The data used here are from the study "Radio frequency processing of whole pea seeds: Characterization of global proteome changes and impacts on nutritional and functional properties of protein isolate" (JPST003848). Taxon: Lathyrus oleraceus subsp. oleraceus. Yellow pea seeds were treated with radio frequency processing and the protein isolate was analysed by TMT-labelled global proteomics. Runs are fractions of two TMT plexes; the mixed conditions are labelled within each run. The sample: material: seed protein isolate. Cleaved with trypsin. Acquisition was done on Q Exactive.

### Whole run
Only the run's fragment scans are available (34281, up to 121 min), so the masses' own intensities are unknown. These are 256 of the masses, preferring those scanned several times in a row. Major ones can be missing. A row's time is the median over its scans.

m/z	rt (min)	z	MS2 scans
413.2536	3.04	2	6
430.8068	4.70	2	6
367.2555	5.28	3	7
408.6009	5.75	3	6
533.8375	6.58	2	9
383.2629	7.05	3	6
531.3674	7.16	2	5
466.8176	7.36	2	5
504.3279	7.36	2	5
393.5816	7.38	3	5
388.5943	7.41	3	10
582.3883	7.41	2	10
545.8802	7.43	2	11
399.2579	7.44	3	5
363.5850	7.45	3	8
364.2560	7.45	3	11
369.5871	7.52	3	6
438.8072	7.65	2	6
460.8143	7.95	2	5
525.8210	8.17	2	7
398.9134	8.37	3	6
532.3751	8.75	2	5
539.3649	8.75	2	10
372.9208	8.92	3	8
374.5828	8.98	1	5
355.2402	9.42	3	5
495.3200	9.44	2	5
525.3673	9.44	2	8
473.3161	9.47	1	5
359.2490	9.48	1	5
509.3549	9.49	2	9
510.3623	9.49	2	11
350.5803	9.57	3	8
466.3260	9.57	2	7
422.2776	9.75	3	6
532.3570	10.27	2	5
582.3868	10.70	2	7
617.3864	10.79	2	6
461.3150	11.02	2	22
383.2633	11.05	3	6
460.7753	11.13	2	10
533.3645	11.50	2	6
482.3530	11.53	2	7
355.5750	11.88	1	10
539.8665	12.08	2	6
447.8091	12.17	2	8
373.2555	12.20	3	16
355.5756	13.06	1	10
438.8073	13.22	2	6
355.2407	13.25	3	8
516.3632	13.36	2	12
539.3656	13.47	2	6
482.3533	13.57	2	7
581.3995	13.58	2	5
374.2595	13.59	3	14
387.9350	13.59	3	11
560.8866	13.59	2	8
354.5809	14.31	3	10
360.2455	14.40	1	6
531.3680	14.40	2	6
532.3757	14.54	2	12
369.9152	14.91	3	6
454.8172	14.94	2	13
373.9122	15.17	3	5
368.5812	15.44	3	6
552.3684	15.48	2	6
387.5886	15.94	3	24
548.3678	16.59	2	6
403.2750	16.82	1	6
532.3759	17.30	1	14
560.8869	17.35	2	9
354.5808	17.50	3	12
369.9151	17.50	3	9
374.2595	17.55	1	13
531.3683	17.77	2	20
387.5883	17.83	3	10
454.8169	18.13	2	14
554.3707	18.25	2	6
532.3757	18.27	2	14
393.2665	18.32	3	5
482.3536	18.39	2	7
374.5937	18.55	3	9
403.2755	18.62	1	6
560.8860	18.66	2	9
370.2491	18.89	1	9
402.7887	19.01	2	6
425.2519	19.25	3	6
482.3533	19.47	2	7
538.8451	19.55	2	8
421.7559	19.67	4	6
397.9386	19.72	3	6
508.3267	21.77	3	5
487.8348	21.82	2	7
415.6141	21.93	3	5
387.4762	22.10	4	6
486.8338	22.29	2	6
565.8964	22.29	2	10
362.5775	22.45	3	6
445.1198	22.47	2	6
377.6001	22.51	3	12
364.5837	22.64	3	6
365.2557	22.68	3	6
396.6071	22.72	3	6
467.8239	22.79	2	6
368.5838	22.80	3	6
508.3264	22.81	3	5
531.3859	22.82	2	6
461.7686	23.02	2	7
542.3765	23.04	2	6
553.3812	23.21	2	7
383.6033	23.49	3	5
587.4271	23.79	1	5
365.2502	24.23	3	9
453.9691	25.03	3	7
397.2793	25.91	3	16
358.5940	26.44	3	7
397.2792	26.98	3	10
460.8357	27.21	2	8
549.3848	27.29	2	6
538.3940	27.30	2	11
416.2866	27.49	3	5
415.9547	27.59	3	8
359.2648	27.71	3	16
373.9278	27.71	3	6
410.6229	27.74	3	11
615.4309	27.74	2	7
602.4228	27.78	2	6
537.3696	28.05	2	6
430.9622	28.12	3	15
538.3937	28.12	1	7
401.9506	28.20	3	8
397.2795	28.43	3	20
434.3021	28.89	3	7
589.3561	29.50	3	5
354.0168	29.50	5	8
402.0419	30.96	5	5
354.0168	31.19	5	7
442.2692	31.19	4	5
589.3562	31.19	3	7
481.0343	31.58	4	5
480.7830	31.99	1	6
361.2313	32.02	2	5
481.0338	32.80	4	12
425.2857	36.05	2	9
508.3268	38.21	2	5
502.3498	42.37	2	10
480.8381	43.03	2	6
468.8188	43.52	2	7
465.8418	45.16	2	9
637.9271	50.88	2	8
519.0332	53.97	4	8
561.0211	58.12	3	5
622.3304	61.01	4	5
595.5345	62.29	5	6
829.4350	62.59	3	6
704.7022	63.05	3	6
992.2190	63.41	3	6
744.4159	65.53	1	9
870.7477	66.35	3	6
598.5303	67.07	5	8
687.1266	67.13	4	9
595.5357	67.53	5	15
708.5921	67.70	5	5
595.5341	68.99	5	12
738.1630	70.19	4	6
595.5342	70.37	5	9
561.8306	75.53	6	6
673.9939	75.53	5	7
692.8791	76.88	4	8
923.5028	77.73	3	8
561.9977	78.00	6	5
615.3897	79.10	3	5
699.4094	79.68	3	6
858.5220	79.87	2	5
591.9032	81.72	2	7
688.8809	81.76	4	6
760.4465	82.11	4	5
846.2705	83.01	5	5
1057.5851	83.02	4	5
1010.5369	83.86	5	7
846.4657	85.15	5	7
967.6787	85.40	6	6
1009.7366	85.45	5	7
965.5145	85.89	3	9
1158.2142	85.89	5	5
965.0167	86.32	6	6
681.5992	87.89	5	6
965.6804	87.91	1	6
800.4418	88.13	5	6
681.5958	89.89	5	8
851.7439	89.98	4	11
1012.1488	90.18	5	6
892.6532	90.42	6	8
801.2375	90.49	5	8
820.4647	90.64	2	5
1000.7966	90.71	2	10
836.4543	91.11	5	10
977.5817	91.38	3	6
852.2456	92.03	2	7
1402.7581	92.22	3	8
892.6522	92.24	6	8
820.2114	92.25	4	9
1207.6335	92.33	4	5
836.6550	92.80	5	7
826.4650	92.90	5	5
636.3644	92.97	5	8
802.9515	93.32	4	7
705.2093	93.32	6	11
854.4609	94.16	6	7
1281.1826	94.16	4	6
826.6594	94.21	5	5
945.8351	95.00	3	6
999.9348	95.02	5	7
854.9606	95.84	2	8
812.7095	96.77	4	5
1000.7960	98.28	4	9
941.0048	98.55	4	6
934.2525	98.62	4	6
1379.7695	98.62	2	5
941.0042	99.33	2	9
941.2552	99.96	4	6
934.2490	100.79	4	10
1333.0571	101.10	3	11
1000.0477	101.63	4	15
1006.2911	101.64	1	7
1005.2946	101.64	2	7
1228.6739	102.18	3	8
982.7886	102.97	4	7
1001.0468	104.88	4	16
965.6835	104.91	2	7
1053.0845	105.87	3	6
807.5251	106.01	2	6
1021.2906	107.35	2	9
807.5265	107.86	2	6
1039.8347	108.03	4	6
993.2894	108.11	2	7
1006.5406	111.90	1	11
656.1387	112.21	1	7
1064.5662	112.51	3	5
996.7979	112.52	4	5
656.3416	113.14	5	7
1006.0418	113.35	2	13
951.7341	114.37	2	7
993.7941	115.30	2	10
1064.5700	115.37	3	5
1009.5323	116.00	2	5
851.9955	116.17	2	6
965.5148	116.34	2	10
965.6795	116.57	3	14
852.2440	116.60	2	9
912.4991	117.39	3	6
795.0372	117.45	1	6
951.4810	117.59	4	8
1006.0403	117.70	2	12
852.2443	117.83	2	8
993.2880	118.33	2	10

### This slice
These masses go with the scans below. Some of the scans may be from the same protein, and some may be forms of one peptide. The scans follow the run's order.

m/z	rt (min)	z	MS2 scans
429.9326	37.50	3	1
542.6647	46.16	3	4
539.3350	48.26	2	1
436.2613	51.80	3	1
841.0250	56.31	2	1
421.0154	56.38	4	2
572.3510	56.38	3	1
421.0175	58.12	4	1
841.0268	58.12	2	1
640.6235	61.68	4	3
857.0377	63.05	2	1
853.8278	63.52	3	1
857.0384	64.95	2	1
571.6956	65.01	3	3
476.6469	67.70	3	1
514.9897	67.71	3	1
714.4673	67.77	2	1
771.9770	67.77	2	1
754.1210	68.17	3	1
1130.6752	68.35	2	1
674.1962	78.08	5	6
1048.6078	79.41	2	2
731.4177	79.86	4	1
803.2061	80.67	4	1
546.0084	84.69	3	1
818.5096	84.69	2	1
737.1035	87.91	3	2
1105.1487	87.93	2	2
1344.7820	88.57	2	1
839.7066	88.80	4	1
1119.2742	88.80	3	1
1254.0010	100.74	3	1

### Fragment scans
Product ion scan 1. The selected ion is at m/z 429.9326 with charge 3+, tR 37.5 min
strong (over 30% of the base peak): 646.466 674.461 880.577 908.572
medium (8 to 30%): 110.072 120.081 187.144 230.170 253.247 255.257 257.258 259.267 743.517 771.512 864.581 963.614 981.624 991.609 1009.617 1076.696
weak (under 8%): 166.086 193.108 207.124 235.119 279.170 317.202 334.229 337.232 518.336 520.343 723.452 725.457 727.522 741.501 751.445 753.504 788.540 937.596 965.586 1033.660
Fragment annotation: 110.07 H immonium; 120.08 F immonium; 166.09 y1; 207.12 PH-CO internal; 230.17 tag ion; 235.12 PH internal; 279.17 y2; 317.20 b1; 646.47 a2; 674.46 b2; 743.52 a3; 753.50 b3-H2O; 771.51 b3; 880.58 a4; 908.57 b4; 981.62 a5; 991.61 b5-H2O; 1009.62 b5
First choice: [+229.1629]-SK[+229.1629]PHTIF, low, 50%; or [+229.1629]-SK[+229.1629]PHTLF, low, 50%
From: Vicilin (P13918)

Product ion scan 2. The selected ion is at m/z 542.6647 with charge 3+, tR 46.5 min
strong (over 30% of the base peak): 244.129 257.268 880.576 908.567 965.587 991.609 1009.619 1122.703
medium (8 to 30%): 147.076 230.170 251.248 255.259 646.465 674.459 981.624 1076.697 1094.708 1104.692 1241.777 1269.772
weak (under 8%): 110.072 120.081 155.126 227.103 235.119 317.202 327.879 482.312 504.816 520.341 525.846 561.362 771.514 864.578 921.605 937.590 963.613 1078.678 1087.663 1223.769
Fragment annotation: 110.07 H immonium; 120.08 F immonium; 147.08 y1; 227.10 y2-NH3; 230.17 tag ion; 235.12 PH internal; 244.13 y2; 317.20 b1; 646.47 a2; 674.46 b2; 771.51 b3; 880.58 a4; 908.57 b4; 981.62 a5; 991.61 b5-H2O; 1009.62 b5; 1094.71 a6; 1104.69 b6-H2O; 1122.70 b6; 1241.78 a7; 1269.77 b7
First choice: [+229.1629]-SK[+229.1629]PHTIFLPQ, low, 50%; or [+229.1629]-SK[+229.1629]PHTLFLPQ, low, 50%
From: Vicilin (P13918)

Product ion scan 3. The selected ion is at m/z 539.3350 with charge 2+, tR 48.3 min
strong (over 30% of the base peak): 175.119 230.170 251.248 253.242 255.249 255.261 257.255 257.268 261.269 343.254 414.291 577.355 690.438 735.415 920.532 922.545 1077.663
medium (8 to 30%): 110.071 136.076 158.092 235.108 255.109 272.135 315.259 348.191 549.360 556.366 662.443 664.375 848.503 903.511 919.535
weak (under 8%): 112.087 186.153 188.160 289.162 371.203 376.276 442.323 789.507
Fragment annotation: 112.09 R-NH3 immonium; 136.08 Y immonium; 158.09 y1-NH3; 175.12 y1; 230.17 tag ion; 272.14 y2-NH3; 289.16 y2; 315.26 a1; 343.25 b1; 348.19 AYL internal; 371.20 y3-NH3; 414.29 b2; 549.36 a3; 577.36 b3; 662.44 a4; 664.38 y5; 690.44 b4; 735.42 y6; 789.51 b5; 1077.66 precursor
First choice: [+229.1629]-IAYLVNR, high, 99%
From: Vicilin (P13918)

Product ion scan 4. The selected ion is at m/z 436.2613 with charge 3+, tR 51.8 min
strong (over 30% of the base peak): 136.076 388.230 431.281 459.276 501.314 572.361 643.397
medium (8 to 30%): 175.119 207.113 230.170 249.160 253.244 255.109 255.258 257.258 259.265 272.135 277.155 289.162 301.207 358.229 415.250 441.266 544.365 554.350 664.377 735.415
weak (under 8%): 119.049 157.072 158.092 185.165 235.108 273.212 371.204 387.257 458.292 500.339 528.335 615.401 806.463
Against scan 3, the neutral mass is about 229.11 Da heavier. The peaks in common include that scan's y1, y2, y5 and y6. Moved by the same mass: scan 3's b1 to 572.36 (b4 here), b2 to 643.40 (b5 here), b3 to 806.46 (b6 here).
Fragment annotation: 136.08 Y immonium; 158.09 y1-NH3; 175.12 y1; 207.11 AY-CO internal; 230.17 tag ion; 235.11 AY internal; 249.16 YL-CO internal; 272.14 y2-NH3; 273.21 a1; 277.16 YL internal; 289.16 y2; 301.21 b1; 358.23 b2; 371.20 y3-NH3; 388.23 y3; 431.28 a3; 441.27 b3-H2O; 459.28 b3; 501.31 y4; 544.37 a4; 554.35 b4-H2O; 572.36 b4; 615.40 a5; 643.40 b5; 664.38 y5; 735.42 y6; 806.46 b6
First choice: [+229.1629]-AGTIAYLVNR, high, 99%
From: Vicilin (P13918)

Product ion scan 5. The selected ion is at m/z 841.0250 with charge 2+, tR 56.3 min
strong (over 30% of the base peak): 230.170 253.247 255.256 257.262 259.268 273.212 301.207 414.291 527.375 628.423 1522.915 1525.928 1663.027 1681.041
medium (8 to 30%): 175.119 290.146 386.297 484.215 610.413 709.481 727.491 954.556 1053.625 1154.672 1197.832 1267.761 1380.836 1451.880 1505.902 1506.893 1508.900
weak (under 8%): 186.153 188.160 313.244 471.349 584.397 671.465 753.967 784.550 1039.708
Fragment annotation: 175.12 y1; 230.17 tag ion; 273.21 a1; 290.15 y2; 301.21 b1; 386.30 a2; 414.29 b2; 484.22 y4; 527.38 b3; 610.41 b4-H2O; 628.42 b4; 671.47 TVLK[+229.1629] internal; 709.48 b5-H2O; 727.49 b5; 753.97 b10++; 954.56 y6; 1053.63 y7; 1154.67 y8; 1197.83 b7; 1267.76 y9; 1380.84 y10; 1681.04 precursor
First choice: [+229.1629]-AILTVLK[+229.1629]PD[-18.0106]DR, medium, 80%; or [+229.1629]-AILTVLK[+229.1629]PDD[-18.0106]R, very low, 5%
From: Vicilin (P13918)

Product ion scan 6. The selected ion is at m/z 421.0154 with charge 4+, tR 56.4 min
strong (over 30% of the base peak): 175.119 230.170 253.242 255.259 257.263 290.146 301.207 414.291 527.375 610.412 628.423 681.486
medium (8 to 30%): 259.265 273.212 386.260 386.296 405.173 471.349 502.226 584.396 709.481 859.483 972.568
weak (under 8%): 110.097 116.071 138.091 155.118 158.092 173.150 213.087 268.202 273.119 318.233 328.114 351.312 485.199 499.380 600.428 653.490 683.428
Fragment annotation: 158.09 y1-NH3; 175.12 y1; 213.09 PD internal; 230.17 tag ion; 273.12 y2-NH3; 273.21 a1; 290.15 y2; 301.21 b1; 328.11 PDD internal; 386.30 a2; 405.17 y3; 414.29 b2; 471.35 LK[+229.1629] internal; 485.20 y4-NH3; 499.38 a3; 502.23 y4; 527.38 b3; 610.41 b4; 681.49 a5; 683.43 LK[+229.1629]PD internal; 709.48 b5; 859.48 y5; 972.57 y6
First choice: [+229.1629]-AILT[-18.0106]VLK[+229.1629]PDDR, medium, 65%; or something unlisted, very low, 35%
From: Vicilin (P13918), if the peptide is right

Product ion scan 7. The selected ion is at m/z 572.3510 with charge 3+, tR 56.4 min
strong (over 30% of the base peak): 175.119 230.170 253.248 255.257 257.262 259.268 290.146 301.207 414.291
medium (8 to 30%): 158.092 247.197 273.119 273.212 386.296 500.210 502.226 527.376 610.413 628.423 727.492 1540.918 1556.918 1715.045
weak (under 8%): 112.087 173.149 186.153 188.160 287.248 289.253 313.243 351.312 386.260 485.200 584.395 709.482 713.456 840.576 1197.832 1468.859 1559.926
Fragment annotation: 112.09 R-NH3 immonium; 158.09 y1-NH3; 175.12 y1; 230.17 tag ion; 273.12 y2-NH3; 273.21 a1; 290.15 y2; 301.21 b1; 386.30 a2; 414.29 b2; 500.21 y4-H2O; 527.38 b3; 584.40 LK[+229.1629]P[+15.9949] internal; 610.41 b4-H2O; 628.42 b4; 709.48 b5-H2O; 713.46 b9++; 727.49 b5; 840.58 b6; 1197.83 b7; 1715.05 precursor
First choice: [+229.1629]-AILTVLK[+229.1629]P[+15.9949]DDR, medium, 70%; or something unlisted, very low, 30%
From: Vicilin (P13918), if the peptide is right

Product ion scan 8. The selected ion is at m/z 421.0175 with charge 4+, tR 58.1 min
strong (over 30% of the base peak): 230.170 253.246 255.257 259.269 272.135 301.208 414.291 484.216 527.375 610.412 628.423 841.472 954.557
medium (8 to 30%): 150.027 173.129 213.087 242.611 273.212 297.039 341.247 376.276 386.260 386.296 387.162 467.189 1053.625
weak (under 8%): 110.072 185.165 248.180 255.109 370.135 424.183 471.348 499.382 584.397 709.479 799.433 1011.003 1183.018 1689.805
Fragment annotation: 213.09 PD internal; 230.17 tag ion; 242.61 y4++; 255.11 y2-NH3; 272.14 y2; 273.21 a1; 301.21 b1; 370.14 y3-NH3; 386.30 a2; 387.16 y3; 414.29 b2; 467.19 y4-NH3; 471.35 LK[+229.1629] internal; 484.22 y4; 499.38 a3; 527.38 b3; 610.41 b4-H2O; 628.42 b4; 709.48 b5-H2O; 841.47 y5; 954.56 y6; 1053.63 y7
First choice: [+229.1629]-AILTVLK[+229.1629]PDD[-18.0106]R, fairly high, 85%; or something unlisted, very low, 15%
From: Vicilin (P13918)

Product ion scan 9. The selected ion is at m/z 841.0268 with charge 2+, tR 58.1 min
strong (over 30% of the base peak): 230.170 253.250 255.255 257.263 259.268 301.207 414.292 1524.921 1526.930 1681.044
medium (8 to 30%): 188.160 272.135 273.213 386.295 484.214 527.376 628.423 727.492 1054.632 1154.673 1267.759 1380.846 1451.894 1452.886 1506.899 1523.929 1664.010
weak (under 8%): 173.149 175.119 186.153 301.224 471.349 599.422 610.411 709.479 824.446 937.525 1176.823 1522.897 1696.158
The same neutral mass as scan 8, in a different charge state and at about the same time. The peaks in common include that scan's b1, b2, b3, b4, y2 and y4.
Fragment annotation: 175.12 y1; 230.17 tag ion; 272.14 y2; 273.21 a1; 301.21 b1; 386.30 a2; 414.29 b2; 484.21 y4; 527.38 b3; 599.42 b7++; 610.41 b4-H2O; 628.42 b4; 709.48 b5-H2O; 727.49 b5; 824.45 y5-NH3; 937.53 y6-NH3; 1154.67 y8; 1267.76 y9; 1380.85 y10; 1681.04 precursor
First choice: [+229.1629]-AILTVLK[+229.1629]PDD[-18.0106]R, fairly high, 85%; or something unlisted, very low, 15%
From: Vicilin (P13918)

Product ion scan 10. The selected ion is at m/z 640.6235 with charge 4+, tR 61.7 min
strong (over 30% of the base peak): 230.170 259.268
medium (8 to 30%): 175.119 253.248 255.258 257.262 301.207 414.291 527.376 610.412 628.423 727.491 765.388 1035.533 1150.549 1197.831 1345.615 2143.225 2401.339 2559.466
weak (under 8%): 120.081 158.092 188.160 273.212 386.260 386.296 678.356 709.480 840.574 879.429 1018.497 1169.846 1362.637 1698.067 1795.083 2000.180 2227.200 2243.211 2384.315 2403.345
Relative to scan 8, the neutral mass is about 878.42 Da heavier. Shared peaks include scan 8's b1, b2, b3 and b4. Shifted by that mass: that scan's y2 to 1150.55 (y9 here), y4 to 1362.64 (y11 here).
Fragment annotation: 120.08 F immonium; 158.09 y1-NH3; 175.12 y1; 230.17 tag ion; 273.21 a1; 301.21 b1; 386.30 a2; 414.29 b2; 527.38 b3; 610.41 b4-H2O; 628.42 b4; 678.36 y5; 709.48 b5-H2O; 727.49 b5; 765.39 y6; 840.57 b6; 879.43 y7; 1018.50 y8-NH3; 1035.53 y8; 1150.55 y9; 1197.83 b7; 1345.62 y11-NH3; 1362.64 y11; 1795.08 b12; 2143.23 b15; 2559.47 precursor
First choice: [+229.1629]-AILTVLK[+229.1629]PDDRNSFNLER, high, 98%
From: Vicilin (P13918)

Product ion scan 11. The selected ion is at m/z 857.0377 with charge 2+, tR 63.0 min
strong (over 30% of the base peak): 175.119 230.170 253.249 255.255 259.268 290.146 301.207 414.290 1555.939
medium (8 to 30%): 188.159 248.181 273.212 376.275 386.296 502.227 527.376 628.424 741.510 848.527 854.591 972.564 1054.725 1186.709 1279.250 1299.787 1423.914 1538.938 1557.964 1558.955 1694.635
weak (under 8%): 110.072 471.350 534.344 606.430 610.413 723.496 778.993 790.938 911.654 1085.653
Fragment annotation: none
First choice: no peptide assigned

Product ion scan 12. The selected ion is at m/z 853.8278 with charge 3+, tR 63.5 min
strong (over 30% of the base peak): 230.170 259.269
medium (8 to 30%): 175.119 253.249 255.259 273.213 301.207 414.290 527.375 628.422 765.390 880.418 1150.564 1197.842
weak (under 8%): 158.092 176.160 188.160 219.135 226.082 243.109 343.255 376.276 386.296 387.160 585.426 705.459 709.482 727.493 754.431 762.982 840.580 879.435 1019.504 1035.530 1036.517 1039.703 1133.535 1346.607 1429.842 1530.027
The same neutral mass as scan 10, at another charge, but 2 min later. The peaks in common include scan 10's b5, b6, b7, y1, y6, y7, y8 and y9.
Fragment annotation: 158.09 y1-NH3; 175.12 y1; 230.17 tag ion; 273.21 a1; 301.21 b1; 386.30 a2; 387.16 DDR internal; 414.29 b2; 527.38 b3; 628.42 b4; 705.46 b9++; 709.48 b5-H2O; 727.49 b5; 762.98 b10++; 765.39 y6; 840.58 b6; 879.44 y7; 1035.53 y8; 1133.54 y9-NH3; 1150.56 y9; 1197.84 b7
First choice: [+229.1629]-AILTVLK[+229.1629]PDDRNSFNLER, fairly high, 95%
From: Vicilin (P13918)

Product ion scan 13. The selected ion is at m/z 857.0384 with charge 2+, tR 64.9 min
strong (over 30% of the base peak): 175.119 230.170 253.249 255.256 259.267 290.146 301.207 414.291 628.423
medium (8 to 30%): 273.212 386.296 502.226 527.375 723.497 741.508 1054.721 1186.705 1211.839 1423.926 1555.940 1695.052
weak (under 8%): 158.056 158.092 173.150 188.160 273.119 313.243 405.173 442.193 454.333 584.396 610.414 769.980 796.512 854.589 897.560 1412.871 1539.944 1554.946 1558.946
Fragment annotation: none
First choice: not identified

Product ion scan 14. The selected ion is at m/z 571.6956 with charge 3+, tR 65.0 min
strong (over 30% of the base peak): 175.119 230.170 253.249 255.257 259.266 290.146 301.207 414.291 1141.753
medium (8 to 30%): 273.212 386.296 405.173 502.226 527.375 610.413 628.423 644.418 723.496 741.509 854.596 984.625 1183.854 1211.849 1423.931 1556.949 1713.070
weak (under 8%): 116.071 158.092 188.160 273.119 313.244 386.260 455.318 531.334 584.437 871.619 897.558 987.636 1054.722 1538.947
Fragment annotation: none
First choice: none found

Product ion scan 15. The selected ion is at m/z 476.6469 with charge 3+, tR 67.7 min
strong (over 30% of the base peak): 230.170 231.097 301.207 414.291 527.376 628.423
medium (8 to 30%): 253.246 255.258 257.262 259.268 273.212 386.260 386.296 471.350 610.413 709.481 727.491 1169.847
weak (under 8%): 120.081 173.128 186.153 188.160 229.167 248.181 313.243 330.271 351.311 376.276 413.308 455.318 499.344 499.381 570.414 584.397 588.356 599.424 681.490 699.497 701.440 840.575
Against scan 12, this peptide measures about 1131.54 Da lighter. The peaks in common include scan 12's b1, b2, b3, b4, b5 and b6.
Fragment annotation: 230.17 tag ion; 231.10 y2; 273.21 a1; 301.21 b1; 386.30 a2; 414.29 b2; 455.32 K[+229.1629]P internal; 471.35 LK[+229.1629] internal; 499.38 a3; 527.38 b3; 570.41 VLK[+229.1629] internal; 588.36 y3; 599.42 b7++; 610.41 b4-H2O; 628.42 b4; 699.50 a5; 701.44 y4; 709.48 b5-H2O; 727.49 b5; 840.58 b6
First choice: [+229.1629]-AILTVLK[+229.1629]PD, high, 99%
From: Vicilin (P13918)

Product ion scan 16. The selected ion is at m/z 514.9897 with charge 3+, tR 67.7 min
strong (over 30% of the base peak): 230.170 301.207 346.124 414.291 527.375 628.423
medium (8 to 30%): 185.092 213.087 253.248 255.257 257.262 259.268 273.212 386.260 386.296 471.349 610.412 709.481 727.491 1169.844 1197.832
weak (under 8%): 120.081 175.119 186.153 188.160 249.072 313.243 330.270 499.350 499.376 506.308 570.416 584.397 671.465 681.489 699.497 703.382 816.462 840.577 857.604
Relative to scan 15, the neutral mass is about 115.03 Da heavier. Recurring here: that scan's b1, b2, b3, b4, b5 and b6. Moved by the same mass: that scan's y2 to 346.12 (y3 here), y3 to 703.38 (y4 here), y4 to 816.46 (y5 here).
Fragment annotation: 185.09 PD-CO internal; 213.09 PD internal; 230.17 tag ion; 249.07 y2; 273.21 a1; 301.21 b1; 346.12 y3; 386.30 a2; 414.29 b2; 471.35 LK[+229.1629] internal; 499.38 a3; 527.38 b3; 570.42 VLK[+229.1629] internal; 610.41 b4-H2O; 628.42 b4; 671.47 TVLK[+229.1629] internal; 699.50 a5; 703.38 y4; 709.48 b5-H2O; 727.49 b5; 816.46 y5; 840.58 b6; 1169.84 a7; 1197.83 b7
First choice: [+229.1629]-AILTVLK[+229.1629]PDD, high, 99%
From: Vicilin (P13918)

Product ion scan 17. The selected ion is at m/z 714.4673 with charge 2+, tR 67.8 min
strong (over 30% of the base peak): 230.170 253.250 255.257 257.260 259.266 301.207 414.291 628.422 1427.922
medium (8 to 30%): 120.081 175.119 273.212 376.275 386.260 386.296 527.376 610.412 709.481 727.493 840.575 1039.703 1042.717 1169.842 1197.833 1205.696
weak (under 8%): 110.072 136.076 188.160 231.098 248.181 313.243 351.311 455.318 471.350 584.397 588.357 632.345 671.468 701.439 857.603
The same neutral mass as scan 15, in a different charge state and at about the same time. The peaks in common include scan 15's b2, b3, b4, b5, b6, y2, y3 and y4.
Fragment annotation: 230.17 tag ion; 231.10 y2; 273.21 a1; 301.21 b1; 386.30 a2; 414.29 b2; 527.38 b3; 588.36 y3; 610.41 b4-H2O; 628.42 b4; 671.47 TVLK[+229.1629] internal; 701.44 y4; 709.48 b5-H2O; 727.49 b5; 840.58 b6; 1169.84 a7; 1197.83 b7; 1427.92 precursor
First choice: [+229.1629]-AILTVLK[+229.1629]PD, high, 99%
From: Vicilin (P13918)

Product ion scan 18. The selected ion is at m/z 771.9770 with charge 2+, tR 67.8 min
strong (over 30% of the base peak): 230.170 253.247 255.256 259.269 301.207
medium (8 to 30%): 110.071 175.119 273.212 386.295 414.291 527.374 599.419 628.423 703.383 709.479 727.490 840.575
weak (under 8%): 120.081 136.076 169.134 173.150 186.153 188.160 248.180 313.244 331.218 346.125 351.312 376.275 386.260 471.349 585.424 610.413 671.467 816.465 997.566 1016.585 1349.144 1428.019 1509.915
Same neutral mass as scan 16, at another charge and at about the same time. Recurring here: scan 16's b2, b3, b4, b5, b6, y3, y4 and y5.
Fragment annotation: 230.17 tag ion; 273.21 a1; 301.21 b1; 346.13 y3; 386.30 a2; 414.29 b2; 527.37 b3; 599.42 b7++; 610.41 b4-H2O; 628.42 b4; 671.47 TVLK[+229.1629] internal; 703.38 y4; 709.48 b5-H2O; 727.49 b5; 816.47 y5; 840.58 b6; 1016.59 y7
First choice: [+229.1629]-AILTVLK[+229.1629]PDD, high, 99%
From: Vicilin (P13918)

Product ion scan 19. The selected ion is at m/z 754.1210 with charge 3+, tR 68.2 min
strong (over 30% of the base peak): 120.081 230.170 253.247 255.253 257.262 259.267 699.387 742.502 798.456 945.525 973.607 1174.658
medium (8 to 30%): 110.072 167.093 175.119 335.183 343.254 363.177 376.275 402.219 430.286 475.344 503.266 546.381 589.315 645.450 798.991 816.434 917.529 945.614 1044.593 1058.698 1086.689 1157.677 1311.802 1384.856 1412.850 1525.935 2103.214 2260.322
Relative to scan 4, this peptide measures about 953.58 Da heavier. Shared peaks include that scan's y1. Shifted by that mass: scan 4's b2 to 1311.80 (b9 here), b3 to 1412.85 (b10 here), b4 to 1525.94 (b11 here).
Fragment annotation: 175.12 y1; 230.17 tag ion; 402.22 b2; 503.27 b3; 798.99 b12++; 945.61 a5; 973.61 b5; 1058.70 a6; 1086.69 b6; 1174.66 y11; 1311.80 b9; 1384.86 a10; 1412.85 b10; 1525.94 b11
First choice: [+229.1629]-GDTIK[+229.1629]LPAGTIAYLVNR, high, 99%
From: Vicilin (P13918)

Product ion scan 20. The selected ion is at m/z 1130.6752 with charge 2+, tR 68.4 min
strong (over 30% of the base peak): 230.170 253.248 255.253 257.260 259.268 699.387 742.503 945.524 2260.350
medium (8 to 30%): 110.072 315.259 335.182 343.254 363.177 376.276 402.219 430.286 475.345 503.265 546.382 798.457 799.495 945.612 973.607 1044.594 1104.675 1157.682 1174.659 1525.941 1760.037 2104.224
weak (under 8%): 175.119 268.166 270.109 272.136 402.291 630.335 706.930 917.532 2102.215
Same neutral mass as scan 19, at another charge and at about the same time. Shared peaks include that scan's b2, b3, b5, b11, y1 and y11.
Fragment annotation: 175.12 y1; 230.17 tag ion; 272.14 y2-NH3; 402.22 b2; 503.27 b3; 706.93 b10++; 945.61 a5; 973.61 b5; 1174.66 y11; 1525.94 b11; 1760.04 b13; 2260.35 precursor
First choice: [+229.1629]-GDTIK[+229.1629]LPAGTIAYLVNR, fairly high, 90%
From: Vicilin (P13918)

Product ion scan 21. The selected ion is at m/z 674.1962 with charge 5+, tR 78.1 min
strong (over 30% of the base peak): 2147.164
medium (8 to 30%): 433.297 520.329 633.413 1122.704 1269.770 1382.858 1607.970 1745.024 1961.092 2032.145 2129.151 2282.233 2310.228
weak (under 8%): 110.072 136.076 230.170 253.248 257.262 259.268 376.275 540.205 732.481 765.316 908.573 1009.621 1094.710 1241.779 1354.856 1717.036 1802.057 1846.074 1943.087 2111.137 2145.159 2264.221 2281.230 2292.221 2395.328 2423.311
Fragment annotation: 110.07 H immonium; 136.08 Y immonium; 230.17 tag ion; 376.28 y1; 433.30 y2; 520.33 y3; 633.41 y4; 732.48 y5; 908.57 b4; 1009.62 b5; 1094.71 a6; 1122.70 b6; 1241.78 a7; 1269.77 b7; 1354.86 a8; 1382.86 b8; 1607.97 b10; 1717.04 a11; 1745.02 b11; 1846.07 b12; 1943.09 b13-H2O; 1961.09 b13; 2032.15 b14; 2129.15 b15-H2O; 2147.16 b15; 2282.23 a16; 2292.22 b16-H2O; 2310.23 b16; 2395.33 a17; 2423.31 b17
First choice: [+229.1629]-SK[+229.1629]PHTIFLPQHTDADYILVVLSGK[+229.1629], high, 99%
From: Vicilin (P13918)

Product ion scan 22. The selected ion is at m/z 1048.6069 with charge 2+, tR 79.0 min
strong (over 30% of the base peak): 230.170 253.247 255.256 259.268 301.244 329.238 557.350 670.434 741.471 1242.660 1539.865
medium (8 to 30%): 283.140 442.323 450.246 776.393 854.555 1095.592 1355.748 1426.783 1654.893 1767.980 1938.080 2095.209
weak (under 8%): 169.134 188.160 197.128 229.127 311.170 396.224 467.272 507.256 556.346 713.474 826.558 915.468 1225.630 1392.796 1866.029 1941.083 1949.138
Fragment annotation: 169.13 PV-CO internal; 197.13 PV internal; 230.17 tag ion; 283.14 PGQ internal; 301.24 a1; 311.17 PVN internal; 329.24 b1; 396.22 PGQL internal; 442.32 b2; 467.27 PVNR internal; 557.35 b3; 670.43 b4; 713.47 a5; 741.47 b5; 776.39 y7; 826.56 a6; 854.56 b6; 915.47 y8-NH3; 1225.63 y11-NH3; 1242.66 y11; 1355.75 y12; 1426.78 y13; 1539.87 y14; 1654.89 y15; 1767.98 y16
First choice: [+229.1629]-VLDLAIPVNRPGQLQSF, low, 45%; or [+229.1629]-VLDLAIPVNRPGQIQSF, low, 45%
From: Vicilin (P13918)

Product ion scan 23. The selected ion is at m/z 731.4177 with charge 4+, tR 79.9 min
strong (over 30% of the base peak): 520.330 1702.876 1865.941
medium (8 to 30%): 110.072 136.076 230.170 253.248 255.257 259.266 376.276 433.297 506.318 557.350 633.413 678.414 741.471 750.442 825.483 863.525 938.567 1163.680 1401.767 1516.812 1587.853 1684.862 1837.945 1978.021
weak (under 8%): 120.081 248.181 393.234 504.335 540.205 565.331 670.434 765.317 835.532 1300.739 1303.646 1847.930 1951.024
Relative to scan 21, this peptide measures about 444.30 Da lighter. The peaks in common include that scan's y1, y2, y3 and y4. Moved by the same mass: scan 21's b5 to 565.33 (b3 here), b6 to 678.41 (b4 here), b7 to 825.48 (b5 here), b8 to 938.57 (b6 here), b10 to 1163.68 (b8 here).
Fragment annotation: 110.07 H immonium; 120.08 F immonium; 136.08 Y immonium; 230.17 tag ion; 376.28 y1; 433.30 y2; 520.33 y3; 565.33 b3; 633.41 y4; 678.41 b4; 825.48 b5; 938.57 b6; 1163.68 b8; 1300.74 b9; 1516.81 b11; 1587.85 b12; 1684.86 b13-H2O; 1702.88 b13; 1837.95 a14; 1847.93 b14-H2O; 1865.94 b14
First choice: [+229.1629]-PHTIFLPQHTDADYILVVLSGK[+229.1629], high, 99%
From: Vicilin (P13918)

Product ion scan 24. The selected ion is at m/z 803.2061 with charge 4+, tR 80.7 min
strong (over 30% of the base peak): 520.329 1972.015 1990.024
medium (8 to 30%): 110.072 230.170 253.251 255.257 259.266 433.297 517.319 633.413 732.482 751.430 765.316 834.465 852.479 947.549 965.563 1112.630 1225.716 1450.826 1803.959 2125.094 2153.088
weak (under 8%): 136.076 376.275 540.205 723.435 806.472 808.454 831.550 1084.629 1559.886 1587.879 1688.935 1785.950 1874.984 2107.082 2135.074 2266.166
Relative to scan 21, the neutral mass is about 157.15 Da lighter. Recurring here: scan 21's y1, y2, y3, y4 and y5. Moved by the same mass: scan 21's b4 to 751.43, b5 to 852.48, b6 to 965.56, b7 to 1112.63, b8 to 1225.72.
Fragment annotation: 110.07 H immonium; 136.08 Y immonium; 230.17 tag ion; 376.28 y1; 433.30 y2; 517.32 b2; 520.33 y3; 633.41 y4; 723.44 a4; 732.48 y5; 751.43 b4; 831.55 y6; 834.47 b5-H2O; 852.48 b5; 947.55 b6-H2O; 965.56 b6; 1084.63 a7; 1112.63 b7; 1225.72 b8; 1450.83 b10; 1559.89 a11; 1587.88 b11; 1688.94 b12; 1785.95 b13-H2O; 1803.96 b13; 1874.98 b14; 1972.02 b15-H2O; 1990.02 b15; 2125.09 a16; 2135.07 b16-H2O; 2153.09 b16; 2266.17 b17
First choice: [+229.1629]-SK[+72.0211]PHTIFLPQHTDADYILVVLSGK[+229.1629], medium, 75%; or something unlisted, very low, 25%
From: Vicilin (P13918), if the peptide is right

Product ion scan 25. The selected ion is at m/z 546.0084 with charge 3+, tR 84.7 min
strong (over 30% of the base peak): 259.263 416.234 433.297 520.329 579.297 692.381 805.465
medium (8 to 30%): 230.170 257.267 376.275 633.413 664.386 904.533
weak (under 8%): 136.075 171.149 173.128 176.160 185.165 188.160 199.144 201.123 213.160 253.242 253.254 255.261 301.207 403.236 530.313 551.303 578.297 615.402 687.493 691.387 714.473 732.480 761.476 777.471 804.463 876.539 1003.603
Against scan 23, the neutral mass is about 1286.64 Da lighter. The peaks in common include scan 23's y1, y2, y3 and y4. Moved by the same mass: that scan's b12 to 301.21 (b1 here), b13 to 416.23 (b2 here), b14 to 579.30 (b3 here).
Fragment annotation: 136.08 Y immonium; 171.15 VV-CO internal; 173.13 LS-CO internal; 185.17 LV-CO internal; 199.14 VV internal; 201.12 LS internal; 213.16 LV internal; 230.17 tag ion; 301.21 b1; 376.28 y1; 416.23 b2; 433.30 y2; 520.33 y3; 551.30 a3; 579.30 b3; 615.40 y4-H2O; 633.41 y4; 664.39 a4; 692.38 b4; 714.47 y5-H2O; 732.48 y5; 777.47 a5; 805.47 b5; 876.54 a6; 904.53 b6; 1003.60 b7
First choice: [+229.1629]-ADYILVVLSGK[+229.1629], high, 99%
From: Vicilin (P13918)

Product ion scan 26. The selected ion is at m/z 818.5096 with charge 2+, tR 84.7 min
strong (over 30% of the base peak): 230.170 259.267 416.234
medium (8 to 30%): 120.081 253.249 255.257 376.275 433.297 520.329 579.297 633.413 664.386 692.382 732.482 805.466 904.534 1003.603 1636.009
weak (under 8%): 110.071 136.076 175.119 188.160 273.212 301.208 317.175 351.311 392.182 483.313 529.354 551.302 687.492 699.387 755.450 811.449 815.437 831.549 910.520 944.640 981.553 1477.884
The same neutral mass as scan 25, at another charge and at about the same time. Recurring here: scan 25's b5, b6, b7, y1, y2, y3, y4 and y5.
Fragment annotation: 136.08 Y immonium; 230.17 tag ion; 273.21 a1; 301.21 b1; 376.28 y1; 392.18 DYI internal; 416.23 b2; 433.30 y2; 520.33 y3; 551.30 a3; 579.30 b3; 633.41 y4; 664.39 a4; 692.38 b4; 732.48 y5; 805.47 b5; 831.55 y6; 904.53 b6; 944.64 y7; 1003.60 b7; 1636.01 precursor
First choice: [+229.1629]-ADYILVVLSGK[+229.1629], high, 99%
From: Vicilin (P13918)

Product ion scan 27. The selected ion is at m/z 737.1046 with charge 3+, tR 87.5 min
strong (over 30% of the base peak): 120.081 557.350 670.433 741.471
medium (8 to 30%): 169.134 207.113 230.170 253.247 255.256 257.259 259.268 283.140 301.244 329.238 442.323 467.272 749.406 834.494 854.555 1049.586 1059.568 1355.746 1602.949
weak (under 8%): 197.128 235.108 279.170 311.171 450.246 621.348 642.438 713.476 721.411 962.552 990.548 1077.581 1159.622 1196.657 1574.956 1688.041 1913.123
Fragment annotation: 120.08 F immonium; 169.13 PV-CO internal; 197.13 PV internal; 207.11 SF-CO internal; 230.17 tag ion; 235.11 SF internal; 279.17 y2; 283.14 PGQ internal; 301.24 a1; 311.17 PVN internal; 329.24 b1; 442.32 b2; 467.27 PVNR internal; 557.35 b3; 621.35 PVNRPG internal; 642.44 a4; 670.43 b4; 713.48 a5; 741.47 b5; 854.56 b6; 1159.62 y10; 1355.75 y12; 1574.96 a13; 1602.95 b13; 1913.12 b16-H2O
First choice: [+229.1629]-VLDLAIPVNRPGQLQSFL, low, 50%; or [+229.1629]-VLDLAIPVNRPGQIQSFL, low, 50%
From: Vicilin (P13918)

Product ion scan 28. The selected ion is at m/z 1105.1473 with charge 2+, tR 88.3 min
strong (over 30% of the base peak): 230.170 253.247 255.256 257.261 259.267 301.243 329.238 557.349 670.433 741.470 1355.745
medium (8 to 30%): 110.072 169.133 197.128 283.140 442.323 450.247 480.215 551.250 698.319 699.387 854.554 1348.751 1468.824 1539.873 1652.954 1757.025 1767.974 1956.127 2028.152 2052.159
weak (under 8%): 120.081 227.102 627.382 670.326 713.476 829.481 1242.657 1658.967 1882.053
Fragment annotation: 120.08 F immonium; 169.13 PV-CO internal; 197.13 PV internal; 230.17 tag ion; 283.14 PGQ internal; 301.24 a1; 329.24 b1; 442.32 b2; 557.35 b3; 670.43 b4; 713.48 a5; 741.47 b5; 854.55 b6; 1355.75 y12; 1468.82 y13; 1539.87 y14; 1652.95 y15; 1767.97 y16
First choice: [+229.1629]-VLDLAIPVNRPGQLQSFL, low, 45%; or [+229.1629]-VLDLAIPVNRPGQIQSFL, low, 45%
From: Vicilin (P13918)

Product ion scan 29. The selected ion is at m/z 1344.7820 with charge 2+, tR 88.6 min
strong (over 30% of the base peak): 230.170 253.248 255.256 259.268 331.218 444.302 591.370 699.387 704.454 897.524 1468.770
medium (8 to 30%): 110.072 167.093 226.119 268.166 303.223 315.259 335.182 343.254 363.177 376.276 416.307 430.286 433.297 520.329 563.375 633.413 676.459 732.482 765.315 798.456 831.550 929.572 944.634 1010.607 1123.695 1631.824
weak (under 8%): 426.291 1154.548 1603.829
Compared with scan 23, the neutral mass is about 234.09 Da lighter. Recurring here: that scan's y1, y2, y3 and y4. Shifted by that mass: scan 23's b8 to 929.57 (b6 here), b13 to 1468.77 (b11 here), b14 to 1631.82 (b12 here).
Fragment annotation: 110.07 H immonium; 226.12 PQ internal; 230.17 tag ion; 303.22 a1; 331.22 b1; 363.18 PQH internal; 376.28 y1; 416.31 a2; 426.29 b2-H2O; 433.30 y2; 444.30 b2; 520.33 y3; 563.38 a3; 591.37 b3; 633.41 y4; 676.46 a4; 704.45 b4; 732.48 y5; 831.55 y6; 929.57 b6; 944.63 y7; 1468.77 b11; 1603.83 a12; 1631.82 b12
First choice: [+229.1629]-TIFLPQHTDADYILVVLSGK[+229.1629], high, 99%
From: Vicilin (P13918)

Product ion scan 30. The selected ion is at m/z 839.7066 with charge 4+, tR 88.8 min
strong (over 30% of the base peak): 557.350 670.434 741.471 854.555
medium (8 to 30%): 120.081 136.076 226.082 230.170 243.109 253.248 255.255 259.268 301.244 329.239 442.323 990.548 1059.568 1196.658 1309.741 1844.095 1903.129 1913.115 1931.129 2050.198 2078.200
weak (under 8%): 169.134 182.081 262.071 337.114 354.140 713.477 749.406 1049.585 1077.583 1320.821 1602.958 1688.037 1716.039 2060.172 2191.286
Fragment annotation: 120.08 F immonium; 136.08 Y immonium; 182.08 y1; 230.17 tag ion; 243.11 NQ internal; 301.24 a1; 329.24 b1; 442.32 b2; 557.35 b3; 670.43 b4; 713.48 a5; 741.47 b5; 854.56 b6; 1320.82 b10; 1602.96 b13; 1688.04 a14; 1716.04 b14; 1844.10 b15; 1903.13 a16; 1913.12 b16-H2O; 1931.13 b16; 2050.20 a17; 2060.17 b17-H2O; 2078.20 b17; 2191.29 b18
First choice: [+229.1629]-VLDLAIPVNRPGQLQSFLLSGNQNQQNY, high, 99%
From: Vicilin (P13918)

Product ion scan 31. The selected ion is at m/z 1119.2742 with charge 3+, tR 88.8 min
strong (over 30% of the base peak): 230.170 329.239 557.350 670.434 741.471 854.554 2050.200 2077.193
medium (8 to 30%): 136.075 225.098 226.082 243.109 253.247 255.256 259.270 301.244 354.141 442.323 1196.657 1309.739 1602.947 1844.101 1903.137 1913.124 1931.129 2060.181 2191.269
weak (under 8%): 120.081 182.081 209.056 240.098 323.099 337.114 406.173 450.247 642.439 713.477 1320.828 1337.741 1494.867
Same neutral mass as scan 30, at another charge and at about the same time. Recurring here: that scan's b5, b6, b10, b13, b15, b16, b18 and y1.
Fragment annotation: 120.08 F immonium; 136.08 Y immonium; 182.08 y1; 230.17 tag ion; 243.11 NQ internal; 301.24 a1; 329.24 b1; 406.17 y3-H2O; 442.32 b2; 557.35 b3; 642.44 a4; 670.43 b4; 713.48 a5; 741.47 b5; 854.55 b6; 1320.83 b10; 1602.95 b13; 1844.10 b15; 1903.14 a16; 1913.12 b16-H2O; 1931.13 b16; 2060.18 b17-H2O; 2191.27 b18
First choice: [+229.1629]-VLDLAIPVNRPGQLQSFLLSGNQNQQNY, fairly high, 90%
From: Vicilin (P13918)

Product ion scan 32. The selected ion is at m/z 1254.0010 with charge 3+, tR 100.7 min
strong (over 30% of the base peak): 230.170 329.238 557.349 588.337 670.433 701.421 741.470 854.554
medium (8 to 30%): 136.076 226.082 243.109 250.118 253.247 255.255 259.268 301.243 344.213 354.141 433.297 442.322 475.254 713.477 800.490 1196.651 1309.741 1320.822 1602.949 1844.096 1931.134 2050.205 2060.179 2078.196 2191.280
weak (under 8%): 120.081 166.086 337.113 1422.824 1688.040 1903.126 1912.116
Against scan 31, this peptide measures about 404.18 Da heavier. The peaks in common include scan 31's b4, b5, b6, b10, b13, b15, b16 and b18.
Fragment annotation: 120.08 F immonium; 136.08 Y immonium; 166.09 y1; 230.17 tag ion; 243.11 NQ internal; 301.24 a1; 329.24 b1; 442.32 b2; 557.35 b3; 670.43 b4; 713.48 a5; 741.47 b5; 854.55 b6; 1320.82 b10; 1602.95 b13; 1844.10 b15; 1903.13 a16; 1931.13 b16; 2050.21 a17; 2060.18 b17-H2O; 2078.20 b17; 2191.28 b18
First choice: [+229.1629]-VLDLAIPVNRPGQLQSFLLSGNQNQQNYLSGF, fairly high, 90%
From: Vicilin (P13918)

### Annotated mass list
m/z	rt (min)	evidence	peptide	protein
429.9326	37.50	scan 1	[+229.1629]-SK[+229.1629]PHTIF (I or L uncertain)	Vicilin (P13918)
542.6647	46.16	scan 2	[+229.1629]-SK[+229.1629]PHTIFLPQ (I or L uncertain)	Vicilin (P13918)
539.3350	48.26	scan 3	[+229.1629]-IAYLVNR	Vicilin (P13918)
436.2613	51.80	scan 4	[+229.1629]-AGTIAYLVNR	Vicilin (P13918)
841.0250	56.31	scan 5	[+229.1629]-AILTVLK[+229.1629]PD[-18.0106]DR (site uncertain)	Vicilin (P13918)
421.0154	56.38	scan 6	[+229.1629]-AILT[-18.0106]VLK[+229.1629]PDDR (uncertain)	Vicilin (P13918), if the peptide is right
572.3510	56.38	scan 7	[+229.1629]-AILTVLK[+229.1629]P[+15.9949]DDR (uncertain)	Vicilin (P13918), if the peptide is right
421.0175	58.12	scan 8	[+229.1629]-AILTVLK[+229.1629]PDD[-18.0106]R	Vicilin (P13918)
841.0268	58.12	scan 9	[+229.1629]-AILTVLK[+229.1629]PDD[-18.0106]R	Vicilin (P13918)
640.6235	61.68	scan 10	[+229.1629]-AILTVLK[+229.1629]PDDRNSFNLER	Vicilin (P13918)
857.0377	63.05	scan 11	unknown	-
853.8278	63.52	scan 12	[+229.1629]-AILTVLK[+229.1629]PDDRNSFNLER	Vicilin (P13918)
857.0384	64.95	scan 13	unknown	-
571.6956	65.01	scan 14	unknown	-
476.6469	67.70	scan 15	[+229.1629]-AILTVLK[+229.1629]PD	Vicilin (P13918)
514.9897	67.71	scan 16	[+229.1629]-AILTVLK[+229.1629]PDD	Vicilin (P13918)
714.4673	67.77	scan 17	[+229.1629]-AILTVLK[+229.1629]PD	Vicilin (P13918)
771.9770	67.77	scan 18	[+229.1629]-AILTVLK[+229.1629]PDD	Vicilin (P13918)
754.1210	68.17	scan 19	[+229.1629]-GDTIK[+229.1629]LPAGTIAYLVNR	Vicilin (P13918)
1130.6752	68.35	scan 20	[+229.1629]-GDTIK[+229.1629]LPAGTIAYLVNR	Vicilin (P13918)
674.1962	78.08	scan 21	[+229.1629]-SK[+229.1629]PHTIFLPQHTDADYILVVLSGK[+229.1629]	Vicilin (P13918)
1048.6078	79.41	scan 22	[+229.1629]-VLDLAIPVNRPGQLQSF (I or L uncertain)	Vicilin (P13918)
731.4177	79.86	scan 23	[+229.1629]-PHTIFLPQHTDADYILVVLSGK[+229.1629]	Vicilin (P13918)
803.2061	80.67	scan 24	[+229.1629]-SK[+72.0211]PHTIFLPQHTDADYILVVLSGK[+229.1629] (uncertain)	Vicilin (P13918), if the peptide is right
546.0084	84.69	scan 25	[+229.1629]-ADYILVVLSGK[+229.1629]	Vicilin (P13918)
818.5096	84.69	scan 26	[+229.1629]-ADYILVVLSGK[+229.1629]	Vicilin (P13918)
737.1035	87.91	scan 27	[+229.1629]-VLDLAIPVNRPGQLQSFL (I or L uncertain)	Vicilin (P13918)
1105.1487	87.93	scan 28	[+229.1629]-VLDLAIPVNRPGQLQSFL (I or L uncertain)	Vicilin (P13918)
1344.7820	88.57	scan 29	[+229.1629]-TIFLPQHTDADYILVVLSGK[+229.1629]	Vicilin (P13918)
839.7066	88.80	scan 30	[+229.1629]-VLDLAIPVNRPGQLQSFLLSGNQNQQNY	Vicilin (P13918)
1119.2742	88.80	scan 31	[+229.1629]-VLDLAIPVNRPGQLQSFLLSGNQNQQNY	Vicilin (P13918)
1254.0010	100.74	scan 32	[+229.1629]-VLDLAIPVNRPGQLQSFLLSGNQNQQNYLSGF	Vicilin (P13918)

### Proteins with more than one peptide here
- Scans 1, 2, 3, 4, 5, 8, 9, 10, 12, 15, 16, 17, 18, 19, 20, 21, 22, 23, 25, 26, 27, 28, 29, 30, 31 and 32: 17 peptides of Vicilin (P13918). These scans cover residues 80-138 and 146-177 of its 459 residues. Scans 6, 7 and 24 may belong here too.